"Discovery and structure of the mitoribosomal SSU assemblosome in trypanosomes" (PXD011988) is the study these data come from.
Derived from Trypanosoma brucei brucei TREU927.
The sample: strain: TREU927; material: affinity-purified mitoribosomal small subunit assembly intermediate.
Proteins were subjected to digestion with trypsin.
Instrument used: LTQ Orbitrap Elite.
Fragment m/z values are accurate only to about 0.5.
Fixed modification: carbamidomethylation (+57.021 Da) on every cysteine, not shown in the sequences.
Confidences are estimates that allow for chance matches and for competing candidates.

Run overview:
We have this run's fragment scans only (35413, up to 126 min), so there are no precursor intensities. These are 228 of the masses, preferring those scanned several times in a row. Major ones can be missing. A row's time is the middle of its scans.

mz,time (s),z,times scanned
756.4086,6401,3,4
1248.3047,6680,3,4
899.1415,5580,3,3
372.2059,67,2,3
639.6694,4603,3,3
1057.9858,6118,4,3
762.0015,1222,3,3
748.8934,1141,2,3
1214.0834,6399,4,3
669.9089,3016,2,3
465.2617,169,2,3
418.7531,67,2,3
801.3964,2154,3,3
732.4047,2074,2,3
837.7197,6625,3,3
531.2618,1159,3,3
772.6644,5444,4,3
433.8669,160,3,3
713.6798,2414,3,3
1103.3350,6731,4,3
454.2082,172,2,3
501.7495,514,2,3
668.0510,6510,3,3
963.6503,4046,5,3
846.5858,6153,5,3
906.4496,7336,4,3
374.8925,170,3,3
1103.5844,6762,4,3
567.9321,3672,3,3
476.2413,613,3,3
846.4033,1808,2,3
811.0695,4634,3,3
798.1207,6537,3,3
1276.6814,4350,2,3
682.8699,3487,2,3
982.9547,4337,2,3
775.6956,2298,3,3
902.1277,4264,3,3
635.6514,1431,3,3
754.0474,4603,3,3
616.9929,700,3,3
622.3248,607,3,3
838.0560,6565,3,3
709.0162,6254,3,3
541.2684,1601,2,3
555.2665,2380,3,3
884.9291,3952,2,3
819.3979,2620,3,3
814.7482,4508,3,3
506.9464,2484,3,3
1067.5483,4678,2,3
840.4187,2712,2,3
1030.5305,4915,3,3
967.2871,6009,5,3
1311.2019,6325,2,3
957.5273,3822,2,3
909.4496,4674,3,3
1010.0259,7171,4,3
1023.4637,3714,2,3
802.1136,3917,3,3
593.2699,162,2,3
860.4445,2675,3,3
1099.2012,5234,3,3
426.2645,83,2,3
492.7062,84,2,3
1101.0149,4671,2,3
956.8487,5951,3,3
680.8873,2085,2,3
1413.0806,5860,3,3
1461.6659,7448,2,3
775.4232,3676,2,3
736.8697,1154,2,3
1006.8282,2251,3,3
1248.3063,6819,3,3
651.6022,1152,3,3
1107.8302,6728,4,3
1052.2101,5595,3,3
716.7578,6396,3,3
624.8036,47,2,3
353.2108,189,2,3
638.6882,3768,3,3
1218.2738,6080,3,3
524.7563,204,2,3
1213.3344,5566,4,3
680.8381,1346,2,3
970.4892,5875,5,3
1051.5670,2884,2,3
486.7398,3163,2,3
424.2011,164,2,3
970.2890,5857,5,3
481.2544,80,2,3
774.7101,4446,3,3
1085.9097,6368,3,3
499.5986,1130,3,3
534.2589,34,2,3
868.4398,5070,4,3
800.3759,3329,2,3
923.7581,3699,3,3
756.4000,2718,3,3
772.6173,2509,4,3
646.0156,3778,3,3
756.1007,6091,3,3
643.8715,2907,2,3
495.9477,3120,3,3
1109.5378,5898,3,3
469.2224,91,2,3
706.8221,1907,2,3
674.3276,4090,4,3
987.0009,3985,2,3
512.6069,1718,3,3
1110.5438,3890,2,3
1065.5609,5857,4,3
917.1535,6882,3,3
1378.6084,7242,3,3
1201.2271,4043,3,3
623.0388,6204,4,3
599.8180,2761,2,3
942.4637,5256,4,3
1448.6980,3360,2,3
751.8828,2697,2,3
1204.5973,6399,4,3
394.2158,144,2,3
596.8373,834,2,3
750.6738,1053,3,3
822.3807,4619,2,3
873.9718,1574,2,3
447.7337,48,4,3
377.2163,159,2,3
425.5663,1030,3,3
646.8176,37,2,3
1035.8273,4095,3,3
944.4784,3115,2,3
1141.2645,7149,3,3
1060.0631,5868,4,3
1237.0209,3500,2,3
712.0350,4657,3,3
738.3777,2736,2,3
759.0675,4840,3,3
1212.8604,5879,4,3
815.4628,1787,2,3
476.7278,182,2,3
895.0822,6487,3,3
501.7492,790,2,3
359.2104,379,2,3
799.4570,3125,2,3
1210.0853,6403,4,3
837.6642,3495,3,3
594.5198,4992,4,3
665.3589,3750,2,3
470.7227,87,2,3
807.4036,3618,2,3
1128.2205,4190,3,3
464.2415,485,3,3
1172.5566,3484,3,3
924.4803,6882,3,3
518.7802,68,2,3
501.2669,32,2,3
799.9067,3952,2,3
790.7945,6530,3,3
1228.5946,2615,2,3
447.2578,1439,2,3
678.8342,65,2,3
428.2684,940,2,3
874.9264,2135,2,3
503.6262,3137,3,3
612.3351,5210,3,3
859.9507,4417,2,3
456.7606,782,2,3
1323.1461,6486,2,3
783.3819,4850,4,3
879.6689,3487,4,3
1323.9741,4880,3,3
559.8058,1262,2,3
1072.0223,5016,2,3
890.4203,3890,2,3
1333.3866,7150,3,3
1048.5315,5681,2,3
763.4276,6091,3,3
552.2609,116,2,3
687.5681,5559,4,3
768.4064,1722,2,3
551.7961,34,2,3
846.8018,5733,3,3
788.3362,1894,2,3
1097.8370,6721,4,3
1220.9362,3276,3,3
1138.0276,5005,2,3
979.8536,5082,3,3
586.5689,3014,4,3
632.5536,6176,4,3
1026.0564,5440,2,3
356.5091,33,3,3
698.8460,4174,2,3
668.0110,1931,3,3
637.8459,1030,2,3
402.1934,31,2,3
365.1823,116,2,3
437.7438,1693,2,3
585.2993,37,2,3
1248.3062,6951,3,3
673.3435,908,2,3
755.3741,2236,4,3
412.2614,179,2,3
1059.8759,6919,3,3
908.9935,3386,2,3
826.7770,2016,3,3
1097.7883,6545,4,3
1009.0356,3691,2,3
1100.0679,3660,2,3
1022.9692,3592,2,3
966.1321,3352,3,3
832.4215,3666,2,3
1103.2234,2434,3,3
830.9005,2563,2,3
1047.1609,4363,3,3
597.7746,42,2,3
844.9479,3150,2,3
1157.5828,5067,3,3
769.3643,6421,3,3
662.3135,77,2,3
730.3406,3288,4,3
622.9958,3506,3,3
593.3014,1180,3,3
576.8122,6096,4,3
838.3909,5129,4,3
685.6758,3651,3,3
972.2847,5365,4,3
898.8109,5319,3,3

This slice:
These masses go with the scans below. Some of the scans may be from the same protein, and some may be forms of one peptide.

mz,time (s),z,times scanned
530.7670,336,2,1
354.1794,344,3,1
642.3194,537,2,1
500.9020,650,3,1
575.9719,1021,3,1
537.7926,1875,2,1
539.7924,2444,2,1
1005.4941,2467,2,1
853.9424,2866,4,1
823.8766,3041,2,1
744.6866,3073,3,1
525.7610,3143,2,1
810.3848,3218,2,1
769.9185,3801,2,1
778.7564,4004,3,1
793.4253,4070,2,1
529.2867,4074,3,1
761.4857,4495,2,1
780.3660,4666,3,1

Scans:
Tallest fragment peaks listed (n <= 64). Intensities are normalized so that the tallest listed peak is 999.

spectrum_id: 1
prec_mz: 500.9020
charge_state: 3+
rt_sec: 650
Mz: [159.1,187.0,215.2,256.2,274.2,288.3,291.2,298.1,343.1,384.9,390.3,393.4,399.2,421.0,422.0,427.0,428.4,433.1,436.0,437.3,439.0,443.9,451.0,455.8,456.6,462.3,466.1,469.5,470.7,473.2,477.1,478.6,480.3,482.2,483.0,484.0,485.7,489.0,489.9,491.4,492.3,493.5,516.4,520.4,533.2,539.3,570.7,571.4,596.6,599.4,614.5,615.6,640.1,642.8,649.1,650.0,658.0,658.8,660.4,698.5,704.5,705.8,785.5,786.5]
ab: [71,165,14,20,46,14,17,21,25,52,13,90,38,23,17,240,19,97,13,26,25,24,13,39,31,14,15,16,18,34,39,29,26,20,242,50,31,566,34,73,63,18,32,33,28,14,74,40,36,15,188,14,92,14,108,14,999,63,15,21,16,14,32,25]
Fragment matches: 399.2: y7(2+); 455.8: y8(2+) +L; 614.5: y11(2+) +STE; 658.0: y12(2+) +S; 187.0: b2 +DA; 274.2: b3 +S; 649.1: y12-18(2+); 433.1: y12-18(3+); 159.1: a2
Likeliest peptide: DASSTELTDHTAPR (0.99)
From: Uncharacterized protein (Tb11.39.0010, Q386X1)

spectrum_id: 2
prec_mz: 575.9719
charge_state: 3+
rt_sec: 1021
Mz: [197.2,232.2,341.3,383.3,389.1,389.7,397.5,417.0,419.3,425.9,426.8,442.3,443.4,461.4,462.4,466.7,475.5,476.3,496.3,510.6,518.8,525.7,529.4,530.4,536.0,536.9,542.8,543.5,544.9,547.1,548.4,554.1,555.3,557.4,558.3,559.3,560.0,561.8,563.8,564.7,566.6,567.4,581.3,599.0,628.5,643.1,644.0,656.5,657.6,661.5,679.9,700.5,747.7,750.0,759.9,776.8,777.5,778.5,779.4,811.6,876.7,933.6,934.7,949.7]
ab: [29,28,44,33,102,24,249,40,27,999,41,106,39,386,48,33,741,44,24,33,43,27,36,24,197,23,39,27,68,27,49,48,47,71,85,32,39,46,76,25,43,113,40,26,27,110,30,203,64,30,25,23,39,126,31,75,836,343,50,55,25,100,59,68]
Fragment matches: 581.3: y4; 777.5: y6 +PV; 933.6: y8 +GV; 536.0: y9(2+) +H; 643.1: y11(2+) +TI; 700.5: y12(2+) +D; 750.0: y13(2+) +V; 442.3: b4; 656.5: b6 +TI; 397.5: b7(2+) +H; 425.9: b8(2+) +G; 949.7: b9 +V; 475.5: b9(2+); 461.4: y12-18(3+); 389.1: b7-17(2+) or y6(2+); 443.4: b4 M+1; 657.6: b6 M+1; 778.5: y6 M+1; 934.7: y8 M+1
Likeliest peptide: RAVDTIHGVPVYNER (0.99)
From: Uncharacterized protein (Tb11.39.0010, Q386X1)

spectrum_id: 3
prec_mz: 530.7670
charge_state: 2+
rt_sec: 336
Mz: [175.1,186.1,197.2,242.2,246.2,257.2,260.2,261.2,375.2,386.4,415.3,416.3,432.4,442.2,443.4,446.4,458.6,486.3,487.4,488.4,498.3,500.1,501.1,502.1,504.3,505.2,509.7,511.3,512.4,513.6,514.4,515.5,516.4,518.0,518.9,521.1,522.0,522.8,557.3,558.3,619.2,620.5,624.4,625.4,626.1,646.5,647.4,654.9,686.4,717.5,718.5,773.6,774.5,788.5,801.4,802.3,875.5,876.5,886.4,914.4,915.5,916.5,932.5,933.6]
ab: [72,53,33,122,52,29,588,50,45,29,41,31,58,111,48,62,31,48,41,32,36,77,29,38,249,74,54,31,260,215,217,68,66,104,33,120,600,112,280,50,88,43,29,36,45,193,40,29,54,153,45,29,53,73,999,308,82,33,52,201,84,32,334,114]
Fragment matches: 260.2: y2 +LK; 375.2: y3 +D; 504.3: y4 +E; 619.2: y5 +D; 442.2: b4; 557.3: b5 +D; 686.4: b6 +E; 801.4: b7 +D; 914.4: b8 +L; 242.2: y2-18; 486.3: y4-18; 197.2: b2-17; 186.1: a2; 886.4: a8; 522.0: p-18(2+); 505.2: y4 M+1; 558.3: b5 M+1; 802.3: b7 M+1; 915.5: b8 M+1
Likeliest peptide: GRIDDEDLK (0.99)
From: Uncharacterized protein (Tb11.39.0010, Q386X1)

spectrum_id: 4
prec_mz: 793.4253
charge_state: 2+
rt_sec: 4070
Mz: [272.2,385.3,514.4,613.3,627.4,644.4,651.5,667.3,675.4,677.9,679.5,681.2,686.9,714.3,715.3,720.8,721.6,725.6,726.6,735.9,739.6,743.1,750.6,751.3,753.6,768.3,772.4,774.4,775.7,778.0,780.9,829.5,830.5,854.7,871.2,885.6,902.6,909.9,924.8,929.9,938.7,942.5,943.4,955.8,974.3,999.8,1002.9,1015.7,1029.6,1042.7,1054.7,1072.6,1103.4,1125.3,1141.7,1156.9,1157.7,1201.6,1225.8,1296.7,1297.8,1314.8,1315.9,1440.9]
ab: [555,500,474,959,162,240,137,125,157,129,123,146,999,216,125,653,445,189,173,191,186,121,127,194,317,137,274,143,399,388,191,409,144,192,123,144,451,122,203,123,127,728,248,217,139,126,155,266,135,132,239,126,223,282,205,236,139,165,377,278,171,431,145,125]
Fragment matches: 272.2: y2 +PR; 385.3: y3 +L; 514.4: y4 +E; 613.3: y5 +V; 714.3: y6 +T; 829.5: y7 +D; 942.5: y8 +L; 644.4: b6; 1072.6: b10; 1201.6: b11 +E; 1314.8: b12 +L; 627.4: b6-17; 1296.7: b12-18; 715.3: y6 M+1; 830.5: y7 M+1; 943.4: y8 M+1; 1297.8: b12-18 M+1; 1315.9: b12 M+1
Likeliest peptide: STLQDVLDTVELPR (0.99)
From: Uncharacterized protein (Tb11.39.0010, Q386X1)

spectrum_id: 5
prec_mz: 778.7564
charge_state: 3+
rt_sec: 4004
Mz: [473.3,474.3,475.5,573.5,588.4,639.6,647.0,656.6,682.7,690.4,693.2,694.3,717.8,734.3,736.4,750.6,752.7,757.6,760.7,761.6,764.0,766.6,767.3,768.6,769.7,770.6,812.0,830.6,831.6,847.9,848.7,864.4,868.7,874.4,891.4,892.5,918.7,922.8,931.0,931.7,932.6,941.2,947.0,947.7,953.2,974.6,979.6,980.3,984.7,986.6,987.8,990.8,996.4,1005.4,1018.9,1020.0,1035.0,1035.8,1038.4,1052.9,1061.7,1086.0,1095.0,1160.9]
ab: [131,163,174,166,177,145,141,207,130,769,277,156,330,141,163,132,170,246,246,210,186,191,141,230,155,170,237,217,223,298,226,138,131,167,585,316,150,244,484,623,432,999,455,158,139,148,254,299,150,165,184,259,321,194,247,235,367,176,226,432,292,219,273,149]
Fragment matches: 475.5: y4; 588.4: y5 +L; 766.6: y14(2+); 1005.4: y18(2+); 473.3: b4; 1160.9: b10; 931.0: b17(2+); 987.8: b18(2+) +N; 1038.4: b19(2+) +T; 1095.0: b20(2+) +L; 830.6: y7 or y15(2+); 931.7: y8 or y17(2+); 1061.7: b9 or y19(2+)
Likeliest peptide: VLLFTTQEEVGSVTNQLNTLK (0.99)
From: ATP-dependent DEAD/H RNA helicase, putative (Tb11.02.4920, Q384W4)

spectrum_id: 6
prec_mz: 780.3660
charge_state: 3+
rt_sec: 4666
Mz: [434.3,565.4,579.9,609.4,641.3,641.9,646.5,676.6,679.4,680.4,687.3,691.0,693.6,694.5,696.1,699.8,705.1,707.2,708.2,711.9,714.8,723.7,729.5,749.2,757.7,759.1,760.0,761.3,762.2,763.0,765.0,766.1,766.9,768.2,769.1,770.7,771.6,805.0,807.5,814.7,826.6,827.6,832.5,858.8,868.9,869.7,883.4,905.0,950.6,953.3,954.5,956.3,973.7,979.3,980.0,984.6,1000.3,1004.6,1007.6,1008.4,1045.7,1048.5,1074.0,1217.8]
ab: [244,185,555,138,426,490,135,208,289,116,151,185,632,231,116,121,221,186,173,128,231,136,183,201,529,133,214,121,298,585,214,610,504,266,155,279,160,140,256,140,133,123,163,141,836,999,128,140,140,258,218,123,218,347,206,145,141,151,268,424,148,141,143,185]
Fragment matches: 434.3: y4; 565.4: y5 +M; 679.4: y6 +N; 826.6: y7 +F; 766.1: y13(2+); 858.8: y15(2+) +AI; 1000.3: y17(2+) +PW; 1048.5: y18(2+) +P; 807.5: b7; 953.3: b16(2+); 680.4: y6 M+1
Likeliest peptide: ELPPWAIFNGEEEFNMTTGR isolated at M+1 (0.90)
From: Uncharacterized protein (Tb08.28L1.130, Q57YZ6)

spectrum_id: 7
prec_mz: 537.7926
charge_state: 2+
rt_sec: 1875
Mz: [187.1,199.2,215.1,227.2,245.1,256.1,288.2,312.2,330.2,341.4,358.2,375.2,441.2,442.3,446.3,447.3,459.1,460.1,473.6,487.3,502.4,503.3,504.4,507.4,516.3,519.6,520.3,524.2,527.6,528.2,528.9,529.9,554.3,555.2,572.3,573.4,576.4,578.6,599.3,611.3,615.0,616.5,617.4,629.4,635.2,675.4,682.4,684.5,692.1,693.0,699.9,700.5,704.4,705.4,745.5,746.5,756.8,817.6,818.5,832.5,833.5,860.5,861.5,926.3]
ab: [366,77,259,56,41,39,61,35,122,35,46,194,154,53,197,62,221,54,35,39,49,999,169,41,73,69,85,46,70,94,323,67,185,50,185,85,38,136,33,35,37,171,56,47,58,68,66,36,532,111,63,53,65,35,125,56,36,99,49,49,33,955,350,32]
Fragment matches: 288.2: y2 +LR; 375.2: y3 +S; 446.3: y4 +A; 503.3: y5 +G; 616.5: y6 +L; 745.5: y7 +E; 860.5: y8 +D; 487.3: y9(2+) +L; 215.1: b2 +TL; 330.2: b3 +D; 459.1: b4 +E; 572.3: b5 +L; 629.4: b6 +G; 358.2: y3-17; 312.2: b3-18; 441.2: b4-18; 554.3: b5-18; 611.3: b6-18; 682.4: b7-18; 187.1: a2; 528.9: p-18(2+); 442.3: b4-18 M+1; 447.3: y4 M+1; 460.1: b4 M+1; 504.4: y5 M+1; 555.2: b5-18 M+1; 573.4: b5 M+1; 617.4: y6 M+1; 746.5: y7 M+1; 861.5: y8 M+1
Likeliest peptide: TLDELGASLR (0.99)
From: Uncharacterized protein (Tb11.39.0010, Q386X1)

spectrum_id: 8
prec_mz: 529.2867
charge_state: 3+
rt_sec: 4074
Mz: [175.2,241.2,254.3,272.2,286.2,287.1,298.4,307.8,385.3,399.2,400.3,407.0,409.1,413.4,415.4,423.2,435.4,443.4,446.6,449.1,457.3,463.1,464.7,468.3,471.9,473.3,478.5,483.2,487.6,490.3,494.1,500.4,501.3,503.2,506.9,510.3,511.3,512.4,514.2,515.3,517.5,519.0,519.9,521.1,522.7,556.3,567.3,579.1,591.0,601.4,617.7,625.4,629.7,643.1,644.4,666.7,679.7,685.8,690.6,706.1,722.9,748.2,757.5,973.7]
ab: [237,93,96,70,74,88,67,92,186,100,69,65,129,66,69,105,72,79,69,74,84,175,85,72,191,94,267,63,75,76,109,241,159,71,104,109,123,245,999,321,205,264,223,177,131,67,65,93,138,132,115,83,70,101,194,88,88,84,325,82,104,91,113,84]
The same neutral mass as scan 4, at another charge and at about the same time. Recurring here: that scan's b6, y2, y3 and y4.
Fragment matches: 175.2: y1 +R; 272.2: y2 +P; 385.3: y3 +L; 514.2: y4 +E; 415.4: y7(2+) +DTV; 471.9: y8(2+) +L; 579.1: y10(2+) +DV; 643.1: y11(2+) +Q; 644.4: b6; 757.5: b7 +L; 973.7: b9 +DT; 487.6: b9(2+); 601.4: b11(2+) +VE; 254.3: y2-18; 690.6: y12-18(2+); 515.3: y4 M+1
Likeliest peptide: STLQDVLDTVELPR (0.99)
From: Uncharacterized protein (Tb11.39.0010, Q386X1)

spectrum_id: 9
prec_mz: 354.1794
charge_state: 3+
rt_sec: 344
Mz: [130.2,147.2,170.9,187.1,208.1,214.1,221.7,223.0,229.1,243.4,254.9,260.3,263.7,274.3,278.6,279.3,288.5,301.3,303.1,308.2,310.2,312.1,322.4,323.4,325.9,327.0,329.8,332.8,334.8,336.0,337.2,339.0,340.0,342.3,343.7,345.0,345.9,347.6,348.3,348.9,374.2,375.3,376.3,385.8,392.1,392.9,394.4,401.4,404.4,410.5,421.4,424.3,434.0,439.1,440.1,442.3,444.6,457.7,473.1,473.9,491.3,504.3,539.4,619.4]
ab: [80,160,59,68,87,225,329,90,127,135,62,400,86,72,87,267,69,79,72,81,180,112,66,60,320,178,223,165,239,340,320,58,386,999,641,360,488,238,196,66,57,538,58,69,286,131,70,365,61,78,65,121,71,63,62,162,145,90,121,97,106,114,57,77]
The same neutral mass as scan 3, at another charge and at about the same time. The peaks in common include that scan's b4, y2, y3, y4 and y5.
Fragment matches: 147.2: y1 +K; 260.3: y2 +L; 375.3: y3 +D; 504.3: y4 +E; 619.4: y5 +D; 214.1: b2 +GR; 442.3: b4 +ID; 221.7: b4(2+); 279.3: b5(2+) +D; 343.7: b6(2+) +E; 401.4: b7(2+) +D; 457.7: b8(2+) +L; 310.2: y5(2+) or b3-17; 424.3: y7(2+) or b4-18; 348.3: p-18(3+); 376.3: y3 M+1
Likeliest peptide: GRIDDEDLK (0.99)
From: Uncharacterized protein (Tb11.39.0010, Q386X1)

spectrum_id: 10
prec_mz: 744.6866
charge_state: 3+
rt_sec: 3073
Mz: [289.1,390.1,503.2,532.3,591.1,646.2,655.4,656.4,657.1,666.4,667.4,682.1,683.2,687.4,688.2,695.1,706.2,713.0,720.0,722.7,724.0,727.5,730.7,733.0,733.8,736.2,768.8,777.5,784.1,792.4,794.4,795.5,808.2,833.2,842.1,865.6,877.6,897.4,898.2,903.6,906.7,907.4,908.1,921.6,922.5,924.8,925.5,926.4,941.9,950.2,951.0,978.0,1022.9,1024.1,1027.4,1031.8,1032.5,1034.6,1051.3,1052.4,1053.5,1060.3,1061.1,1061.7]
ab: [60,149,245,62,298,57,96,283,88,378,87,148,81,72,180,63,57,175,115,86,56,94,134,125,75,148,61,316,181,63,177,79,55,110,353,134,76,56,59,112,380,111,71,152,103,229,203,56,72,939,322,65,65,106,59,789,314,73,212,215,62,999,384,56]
Fragment matches: 289.1: y2 +NR; 390.1: y3 +T; 503.2: y4 +L; 666.4: y5 +Y; 794.4: y6 +Q; 656.4: y10(2+); 713.0: y11(2+) +I; 777.5: y12(2+) +E; 842.1: y13(2+) +E; 906.7: y14(2+) +E; 950.2: y15(2+) +S; 1031.8: y16(2+) +Y; 688.2: y16(3+); 1060.3: y17(2+) +G; 808.2: b7; 655.4: b11(2+); 720.0: b12(2+) +E; 784.1: b13(2+) +Q; 865.6: b14(2+) +Y; 897.4: y14-18(2+); 532.3: b5-18; 591.1: y9(2+) or b10(2+); 1052.4: y8 or b9; 667.4: y5 M+1; 795.5: y6 M+1
Likeliest peptide: IGYSEEEIMKEEQYLTNR (0.99)
From: Uncharacterized protein (Tb11.39.0010, Q386X1)

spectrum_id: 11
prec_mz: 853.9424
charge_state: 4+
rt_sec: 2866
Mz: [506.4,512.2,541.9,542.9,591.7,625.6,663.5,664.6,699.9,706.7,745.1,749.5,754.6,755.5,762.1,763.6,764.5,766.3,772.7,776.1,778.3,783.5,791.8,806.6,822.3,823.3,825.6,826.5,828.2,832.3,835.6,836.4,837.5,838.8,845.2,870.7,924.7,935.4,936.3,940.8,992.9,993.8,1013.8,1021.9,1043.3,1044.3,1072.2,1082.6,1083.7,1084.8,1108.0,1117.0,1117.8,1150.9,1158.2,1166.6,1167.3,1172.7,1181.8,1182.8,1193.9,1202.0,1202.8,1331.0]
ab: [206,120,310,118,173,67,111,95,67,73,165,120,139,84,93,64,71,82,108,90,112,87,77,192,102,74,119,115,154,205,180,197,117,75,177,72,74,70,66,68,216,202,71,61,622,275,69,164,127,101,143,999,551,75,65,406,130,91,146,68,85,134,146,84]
Fragment matches: 935.4: y15(2+); 992.9: y16(2+) +D; 1043.3: y17(2+) +T; 1117.0: y18(2+) +F; 745.1: y18(3+); 1202.0: y20(2+) +AV; 512.2: b4; 625.6: b5 +L; 754.6: b6 +E; 825.6: b7 +A; 506.4: b9(2+) +GE; 1082.6: b10 +A; 541.9: b10(2+); 1181.8: b11 +V; 591.7: b11(2+); 1150.9: b20(2+); 755.5: b6 M+1; 1083.7: b10 M+1; 1182.8: b11 M+1
Likeliest peptide: RVQQLEAGEAVFTDEELVERPEELCLKPK (0.99)
From: Uncharacterized protein (Tb11.39.0010, Q386X1)

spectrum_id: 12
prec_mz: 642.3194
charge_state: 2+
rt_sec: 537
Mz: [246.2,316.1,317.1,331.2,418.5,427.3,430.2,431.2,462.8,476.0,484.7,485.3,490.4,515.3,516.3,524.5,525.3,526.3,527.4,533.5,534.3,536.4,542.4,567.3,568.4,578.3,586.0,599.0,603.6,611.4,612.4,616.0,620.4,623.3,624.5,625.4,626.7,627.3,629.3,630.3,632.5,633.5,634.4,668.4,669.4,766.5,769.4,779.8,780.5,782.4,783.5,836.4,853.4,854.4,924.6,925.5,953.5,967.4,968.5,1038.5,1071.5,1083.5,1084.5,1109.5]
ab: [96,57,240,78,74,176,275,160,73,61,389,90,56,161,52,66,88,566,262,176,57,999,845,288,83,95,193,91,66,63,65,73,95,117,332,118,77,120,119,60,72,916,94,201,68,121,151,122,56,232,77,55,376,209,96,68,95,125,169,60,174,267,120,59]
Fragment matches: 246.2: y2 +AR; 317.1: y3 +A; 430.2: y4 +L; 567.3: y5 +H; 668.4: y6 +T; 782.4: y7 +N; 853.4: y8 +A; 427.3: y8(2+); 968.5: y9 +D; 484.7: y9(2+); 1083.5: y10 +D; 542.4: y10(2+); 599.0: y11(2+) +I; 316.1: b3 +SID; 431.2: b4 +D; 967.4: b9; 1038.5: b10 +A; 1109.5: b11 +A; 633.5: p-18(2+); 568.4: y5 M+1; 669.4: y6 M+1; 783.5: y7 M+1; 1084.5: y10 M+1
Likeliest peptide: SIDDANTHLAAR (0.99)
From: Uncharacterized protein (Tb11.39.0010, Q386X1)

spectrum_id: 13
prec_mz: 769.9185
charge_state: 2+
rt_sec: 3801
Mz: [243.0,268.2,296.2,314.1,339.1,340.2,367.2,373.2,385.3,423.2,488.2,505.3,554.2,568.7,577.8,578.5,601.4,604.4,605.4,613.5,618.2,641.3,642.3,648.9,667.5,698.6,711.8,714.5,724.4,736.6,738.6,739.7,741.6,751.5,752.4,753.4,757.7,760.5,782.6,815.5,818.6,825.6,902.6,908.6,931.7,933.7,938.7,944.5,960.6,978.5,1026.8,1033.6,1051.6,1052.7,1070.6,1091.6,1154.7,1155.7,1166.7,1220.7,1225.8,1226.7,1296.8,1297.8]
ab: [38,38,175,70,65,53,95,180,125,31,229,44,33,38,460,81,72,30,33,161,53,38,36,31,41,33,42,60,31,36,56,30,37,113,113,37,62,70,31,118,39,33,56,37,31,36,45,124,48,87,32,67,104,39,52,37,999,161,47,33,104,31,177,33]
Fragment matches: 373.2: y3 +PEK; 488.2: y4 +D; 601.4: y5 +L; 714.5: y6 +L; 815.5: y7 +T; 944.5: y8 +E; 1154.7: y10 +PL; 577.8: y10(2+); 1225.8: y11 +A; 613.5: y11(2+); 1296.8: y12 +A; 648.9: y12(2+); 243.0: b2 +EI; 314.1: b3 +A; 385.3: b4 +A; 724.4: b7 +PLE; 825.6: b8 +T; 1051.6: b10 +LL; 1166.7: b11 +D; 296.2: b3-18; 367.2: b4-18; 1033.6: b10-18; 1052.7: b10 M+1; 1155.7: y10 M+1; 1226.7: y11 M+1; 1297.8: y12 M+1
Likeliest peptide: EIAAPLETLLDPEK (0.99)
From: ATP-dependent DEAD/H RNA helicase, putative (Tb11.02.4920, Q384W4)

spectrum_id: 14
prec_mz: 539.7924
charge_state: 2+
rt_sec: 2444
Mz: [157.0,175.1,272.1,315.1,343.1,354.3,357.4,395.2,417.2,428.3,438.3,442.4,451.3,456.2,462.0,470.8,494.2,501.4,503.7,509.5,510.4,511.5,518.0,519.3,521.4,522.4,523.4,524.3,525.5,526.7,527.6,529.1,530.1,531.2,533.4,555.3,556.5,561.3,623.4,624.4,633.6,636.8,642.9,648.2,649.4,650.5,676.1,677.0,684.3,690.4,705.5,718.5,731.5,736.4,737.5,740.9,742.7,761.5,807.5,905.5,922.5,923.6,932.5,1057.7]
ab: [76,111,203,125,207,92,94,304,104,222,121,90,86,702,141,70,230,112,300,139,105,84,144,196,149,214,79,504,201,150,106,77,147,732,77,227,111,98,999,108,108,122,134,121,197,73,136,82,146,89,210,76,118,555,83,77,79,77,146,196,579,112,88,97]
Fragment matches: 395.2: y3 +FTK; 524.3: y4 +E; 623.4: y5 +V; 736.4: y6 +L; 807.5: y7 +A; 922.5: y8 +D; 462.0: y8(2+); 157.0: b2 +GV; 272.1: b3 +D; 343.1: b4 +A; 456.2: b5 +L; 555.3: b6 +V; 684.3: b7 +E; 932.5: b9 +FT; 718.5: y6-18; 905.5: y8-17; 438.3: b5-18; 315.1: a4; 531.2: p-18(2+); 525.5: y4 M+1; 556.5: b6 M+1; 624.4: y5 M+1; 737.5: y6 M+1; 923.6: y8 M+1
Likeliest peptide: GVDALVEFTK (0.99)
From: Uncharacterized protein (Tb11.39.0010, Q386X1)

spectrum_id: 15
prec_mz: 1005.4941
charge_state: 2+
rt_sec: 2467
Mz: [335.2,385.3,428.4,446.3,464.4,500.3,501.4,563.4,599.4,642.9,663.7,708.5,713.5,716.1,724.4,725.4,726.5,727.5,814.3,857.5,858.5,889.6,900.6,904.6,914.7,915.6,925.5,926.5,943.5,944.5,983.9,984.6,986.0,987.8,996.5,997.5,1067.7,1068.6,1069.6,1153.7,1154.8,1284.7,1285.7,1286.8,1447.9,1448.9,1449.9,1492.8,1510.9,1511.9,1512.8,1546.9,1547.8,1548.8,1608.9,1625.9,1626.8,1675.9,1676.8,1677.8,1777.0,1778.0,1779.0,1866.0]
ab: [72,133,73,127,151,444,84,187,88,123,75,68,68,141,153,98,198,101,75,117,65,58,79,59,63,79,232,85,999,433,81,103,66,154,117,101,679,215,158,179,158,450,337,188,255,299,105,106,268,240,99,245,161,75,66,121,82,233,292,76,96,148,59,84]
Fragment matches: 335.2: y3 +TSK; 464.4: y4 +E; 563.4: y5 +V; 726.5: y6 +Y; 857.5: y7 +M; 1067.7: y9 +PL; 1510.9: y13; 1625.9: y14 +D; 385.3: b3 +RLD; 500.3: b4 +D; 599.4: b5 +V; 713.5: b6 +N; 814.3: b7 +T; 943.5: b8 +E; 1153.7: b10 +PL; 1284.7: b11 +M; 642.9: b11(2+); 1447.9: b12 +Y; 1546.9: b13 +V; 1675.9: b14 +E; 1777.0: b15 +T; 446.3: y4-18; 708.5: y6-18; 1492.8: y13-18; 1608.9: y14-17; 925.5: b8-18; 915.6: a8; 996.5: p-18(2+); 501.4: b4 M+1; 727.5: y6 M+1; 858.5: y7 M+1; 944.5: b8 M+1; 1068.6: y9 M+1; 1154.8: b10 M+1; 1285.7: b11 M+1; 1511.9: y13 M+1; 1547.8: b13 M+1; 1626.8: y14 M+1; 1676.8: b14 M+1
Likeliest peptide: RLDDVNTEPLMYVETSK (0.99)
From: Uncharacterized protein (Tb11.39.0010, Q386X1)

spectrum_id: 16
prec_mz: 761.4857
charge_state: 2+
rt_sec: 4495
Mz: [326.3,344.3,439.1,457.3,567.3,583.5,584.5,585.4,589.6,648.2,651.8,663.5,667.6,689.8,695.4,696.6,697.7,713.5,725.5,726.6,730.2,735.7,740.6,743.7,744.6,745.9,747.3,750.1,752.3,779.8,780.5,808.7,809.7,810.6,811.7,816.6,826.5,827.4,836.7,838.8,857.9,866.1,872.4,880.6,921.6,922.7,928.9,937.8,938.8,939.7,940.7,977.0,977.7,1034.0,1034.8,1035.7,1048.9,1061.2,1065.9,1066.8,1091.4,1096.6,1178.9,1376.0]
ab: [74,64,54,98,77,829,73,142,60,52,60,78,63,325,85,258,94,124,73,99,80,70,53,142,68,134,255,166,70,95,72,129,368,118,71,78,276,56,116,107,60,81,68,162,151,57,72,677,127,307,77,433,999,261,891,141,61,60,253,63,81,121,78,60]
Fragment matches: 583.5: y5; 696.6: y6 +I; 809.7: y7 +L; 880.6: y8 +A; 937.8: y9 +G; 1065.9: y10 +Q; 1178.9: y11 +L; 344.3: b3 +LTE; 457.3: b4 +L; 585.4: b5 +Q; 713.5: b7 +GA; 826.5: b8 +L; 939.7: b9 +I; 1376.0: b13; 1048.9: y10-17; 326.3: b3-18; 567.3: b5-18; 695.4: b7-18; 921.6: b9-18; 584.5: y5 M+1; 697.7: y6 M+1; 810.6: y7 M+1; 827.4: b8 M+1; 938.8: y9 M+1; 940.7: b9 M+1; 1066.8: y10 M+1
Likeliest peptide: LTELQGALIPLLLK (0.99)
From: ATP-dependent DEAD/H RNA helicase, putative (Tb11.02.4920, Q384W4)

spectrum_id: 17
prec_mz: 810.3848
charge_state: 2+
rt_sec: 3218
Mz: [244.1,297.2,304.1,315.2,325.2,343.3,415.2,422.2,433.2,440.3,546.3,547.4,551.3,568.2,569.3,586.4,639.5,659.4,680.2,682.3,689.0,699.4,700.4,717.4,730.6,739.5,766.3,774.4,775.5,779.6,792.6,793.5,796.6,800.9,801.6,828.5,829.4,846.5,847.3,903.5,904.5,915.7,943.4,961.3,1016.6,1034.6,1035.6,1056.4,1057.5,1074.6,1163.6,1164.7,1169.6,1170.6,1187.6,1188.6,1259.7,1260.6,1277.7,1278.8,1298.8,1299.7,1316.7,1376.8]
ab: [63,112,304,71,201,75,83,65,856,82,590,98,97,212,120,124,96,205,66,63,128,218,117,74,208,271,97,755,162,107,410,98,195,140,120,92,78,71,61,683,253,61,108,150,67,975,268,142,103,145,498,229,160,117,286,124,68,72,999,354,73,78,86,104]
Fragment matches: 304.1: y2 +ER; 433.2: y3 +E; 546.3: y4 +L; 659.4: y5 +L; 774.4: y6 +D; 903.5: y7 +E; 1034.6: y8 +M; 1163.6: y9 +E; 1277.7: y10 +N; 639.5: y10(2+); 1376.8: y11 +V; 689.0: y11(2+); 739.5: y12(2+) +T; 244.1: b3 +AAT; 343.3: b4 +V; 586.4: b6 +NE; 717.4: b7 +M; 846.5: b8 +E; 961.3: b9 +D; 1074.6: b10 +L; 1187.6: b11 +L; 1316.7: b12 +E; 415.2: y3-18; 1016.6: y8-18; 1259.7: y10-18; 1260.6: y10-17; 325.2: b4-18; 440.3: b5-17; 699.4: b7-18; 828.5: b8-18; 943.4: b9-18; 1056.4: b10-18; 1169.6: b11-18; 1298.8: b12-18; 1299.7: b12-17; 315.2: a4; 547.4: y4 M+1; 700.4: b7-18 M+1; 775.5: y6 M+1; 904.5: y7 M+1; 1035.6: y8 M+1; 1164.7: y9 M+1; 1188.6: b11 M+1; 1278.8: y10 M+1
Likeliest peptide: AATVNEMEDLLEER (0.99)
From: Uncharacterized protein (Tb11.39.0010, Q386X1)

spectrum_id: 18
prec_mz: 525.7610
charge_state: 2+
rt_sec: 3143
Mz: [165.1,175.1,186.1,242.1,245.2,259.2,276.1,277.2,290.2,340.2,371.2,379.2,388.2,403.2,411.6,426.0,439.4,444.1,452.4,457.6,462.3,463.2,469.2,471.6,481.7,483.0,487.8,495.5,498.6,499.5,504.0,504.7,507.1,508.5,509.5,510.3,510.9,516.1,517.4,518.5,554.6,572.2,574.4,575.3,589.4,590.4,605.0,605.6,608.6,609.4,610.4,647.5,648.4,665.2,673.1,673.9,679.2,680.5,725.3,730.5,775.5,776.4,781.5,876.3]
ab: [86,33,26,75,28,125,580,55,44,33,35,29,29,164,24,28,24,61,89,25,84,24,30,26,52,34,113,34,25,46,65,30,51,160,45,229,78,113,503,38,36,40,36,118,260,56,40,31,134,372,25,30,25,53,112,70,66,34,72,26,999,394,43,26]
Fragment matches: 175.1: y1 +R; 290.2: y2 +D; 403.2: y3 +L; 589.4: y4 +W; 775.5: y5 +W; 452.4: y6(2+) +Q; 276.1: b2 +FQ; 462.3: b3 +W; 259.2: b2-17; 463.2: b3 M+1; 590.4: y4 M+1; 776.4: y5 M+1
Likeliest peptide: FQWWLDR (0.99)
From: Uncharacterized protein (Tb11.39.0010, Q386X1)

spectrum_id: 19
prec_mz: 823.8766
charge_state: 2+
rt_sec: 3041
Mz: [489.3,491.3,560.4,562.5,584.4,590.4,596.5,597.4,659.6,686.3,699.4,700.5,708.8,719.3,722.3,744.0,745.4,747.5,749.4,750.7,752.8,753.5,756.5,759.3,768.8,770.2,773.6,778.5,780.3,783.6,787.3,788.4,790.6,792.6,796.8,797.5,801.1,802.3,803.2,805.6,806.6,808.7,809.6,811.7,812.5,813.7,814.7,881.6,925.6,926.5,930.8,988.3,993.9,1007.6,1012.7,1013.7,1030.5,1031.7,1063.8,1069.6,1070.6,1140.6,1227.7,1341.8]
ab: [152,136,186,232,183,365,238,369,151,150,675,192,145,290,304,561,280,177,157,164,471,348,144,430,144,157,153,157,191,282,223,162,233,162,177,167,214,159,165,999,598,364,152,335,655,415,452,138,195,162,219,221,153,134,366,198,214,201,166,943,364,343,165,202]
Fragment matches: 584.4: y4; 699.4: y5 +D; 812.5: y6 +L; 925.6: y7 +L; 1012.7: y8 +S; 1069.6: y9 +G; 1140.6: y10 +A; 1227.7: y11 +S; 752.8: y14(2+) +YGG; 722.3: b9; 489.3: b6-18; 1341.8: y13 or b14; 814.7: p-18(2+); 700.5: y5 M+1; 813.7: y6 M+1; 1013.7: y8 M+1; 1070.6: y9 M+1
Likeliest peptide: AAYGGSAGSLLDDYMR (0.99)
From: ATP-dependent DEAD/H RNA helicase, putative (Tb11.02.4920, Q384W4)

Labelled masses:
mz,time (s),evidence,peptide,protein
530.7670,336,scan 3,GRIDDEDLK,Uncharacterized protein (Q386X1)
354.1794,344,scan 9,GRIDDEDLK,Uncharacterized protein (Q386X1)
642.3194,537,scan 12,SIDDANTHLAAR,Uncharacterized protein (Q386X1)
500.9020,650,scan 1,DASSTELTDHTAPR,Uncharacterized protein (Q386X1)
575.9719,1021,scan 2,RAVDTIHGVPVYNER,Uncharacterized protein (Q386X1)
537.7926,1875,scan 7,TLDELGASLR,Uncharacterized protein (Q386X1)
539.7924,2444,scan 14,GVDALVEFTK,Uncharacterized protein (Q386X1)
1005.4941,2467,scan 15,RLDDVNTEPLMYVETSK,Uncharacterized protein (Q386X1)
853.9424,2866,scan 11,RVQQLEAGEAVFTDEELVERPEELCLKPK,Uncharacterized protein (Q386X1)
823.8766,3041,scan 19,AAYGGSAGSLLDDYMR,"ATP-dependent DEAD/H RNA helicase, putative (Q384W4)"
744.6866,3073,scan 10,IGYSEEEIMKEEQYLTNR,Uncharacterized protein (Q386X1)
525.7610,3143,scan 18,FQWWLDR,Uncharacterized protein (Q386X1)
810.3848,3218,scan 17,AATVNEMEDLLEER,Uncharacterized protein (Q386X1)
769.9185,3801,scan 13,EIAAPLETLLDPEK,"ATP-dependent DEAD/H RNA helicase, putative (Q384W4)"
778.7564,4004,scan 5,VLLFTTQEEVGSVTNQLNTLK,"ATP-dependent DEAD/H RNA helicase, putative (Q384W4)"
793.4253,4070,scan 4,STLQDVLDTVELPR,Uncharacterized protein (Q386X1)
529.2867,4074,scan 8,STLQDVLDTVELPR,Uncharacterized protein (Q386X1)
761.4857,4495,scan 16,LTELQGALIPLLLK,"ATP-dependent DEAD/H RNA helicase, putative (Q384W4)"
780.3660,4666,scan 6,ELPPWAIFNGEEEFNMTTGR isolated at M+1,Tb08.28L1.130

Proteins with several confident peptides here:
- Scans 1, 2, 3, 4, 7, 8, 9, 10, 11, 12, 14, 15, 17 and 18: 12 peptides of Uncharacterized protein (Tb11.39.0010, Q386X1). These scans cover residues 46-76, 117-125, 136-145, 149-162, 175-186, 202-219, 225-234, 242-284, 311-317 and 323-337 of its 495 residues.
- Scans 5, 13, 16 and 19: 4 peptides of ATP-dependent DEAD/H RNA helicase, putative (Tb11.02.4920, Q384W4). These scans cover residues 17-32, 121-134, 366-386 and 403-416 of its 550 residues.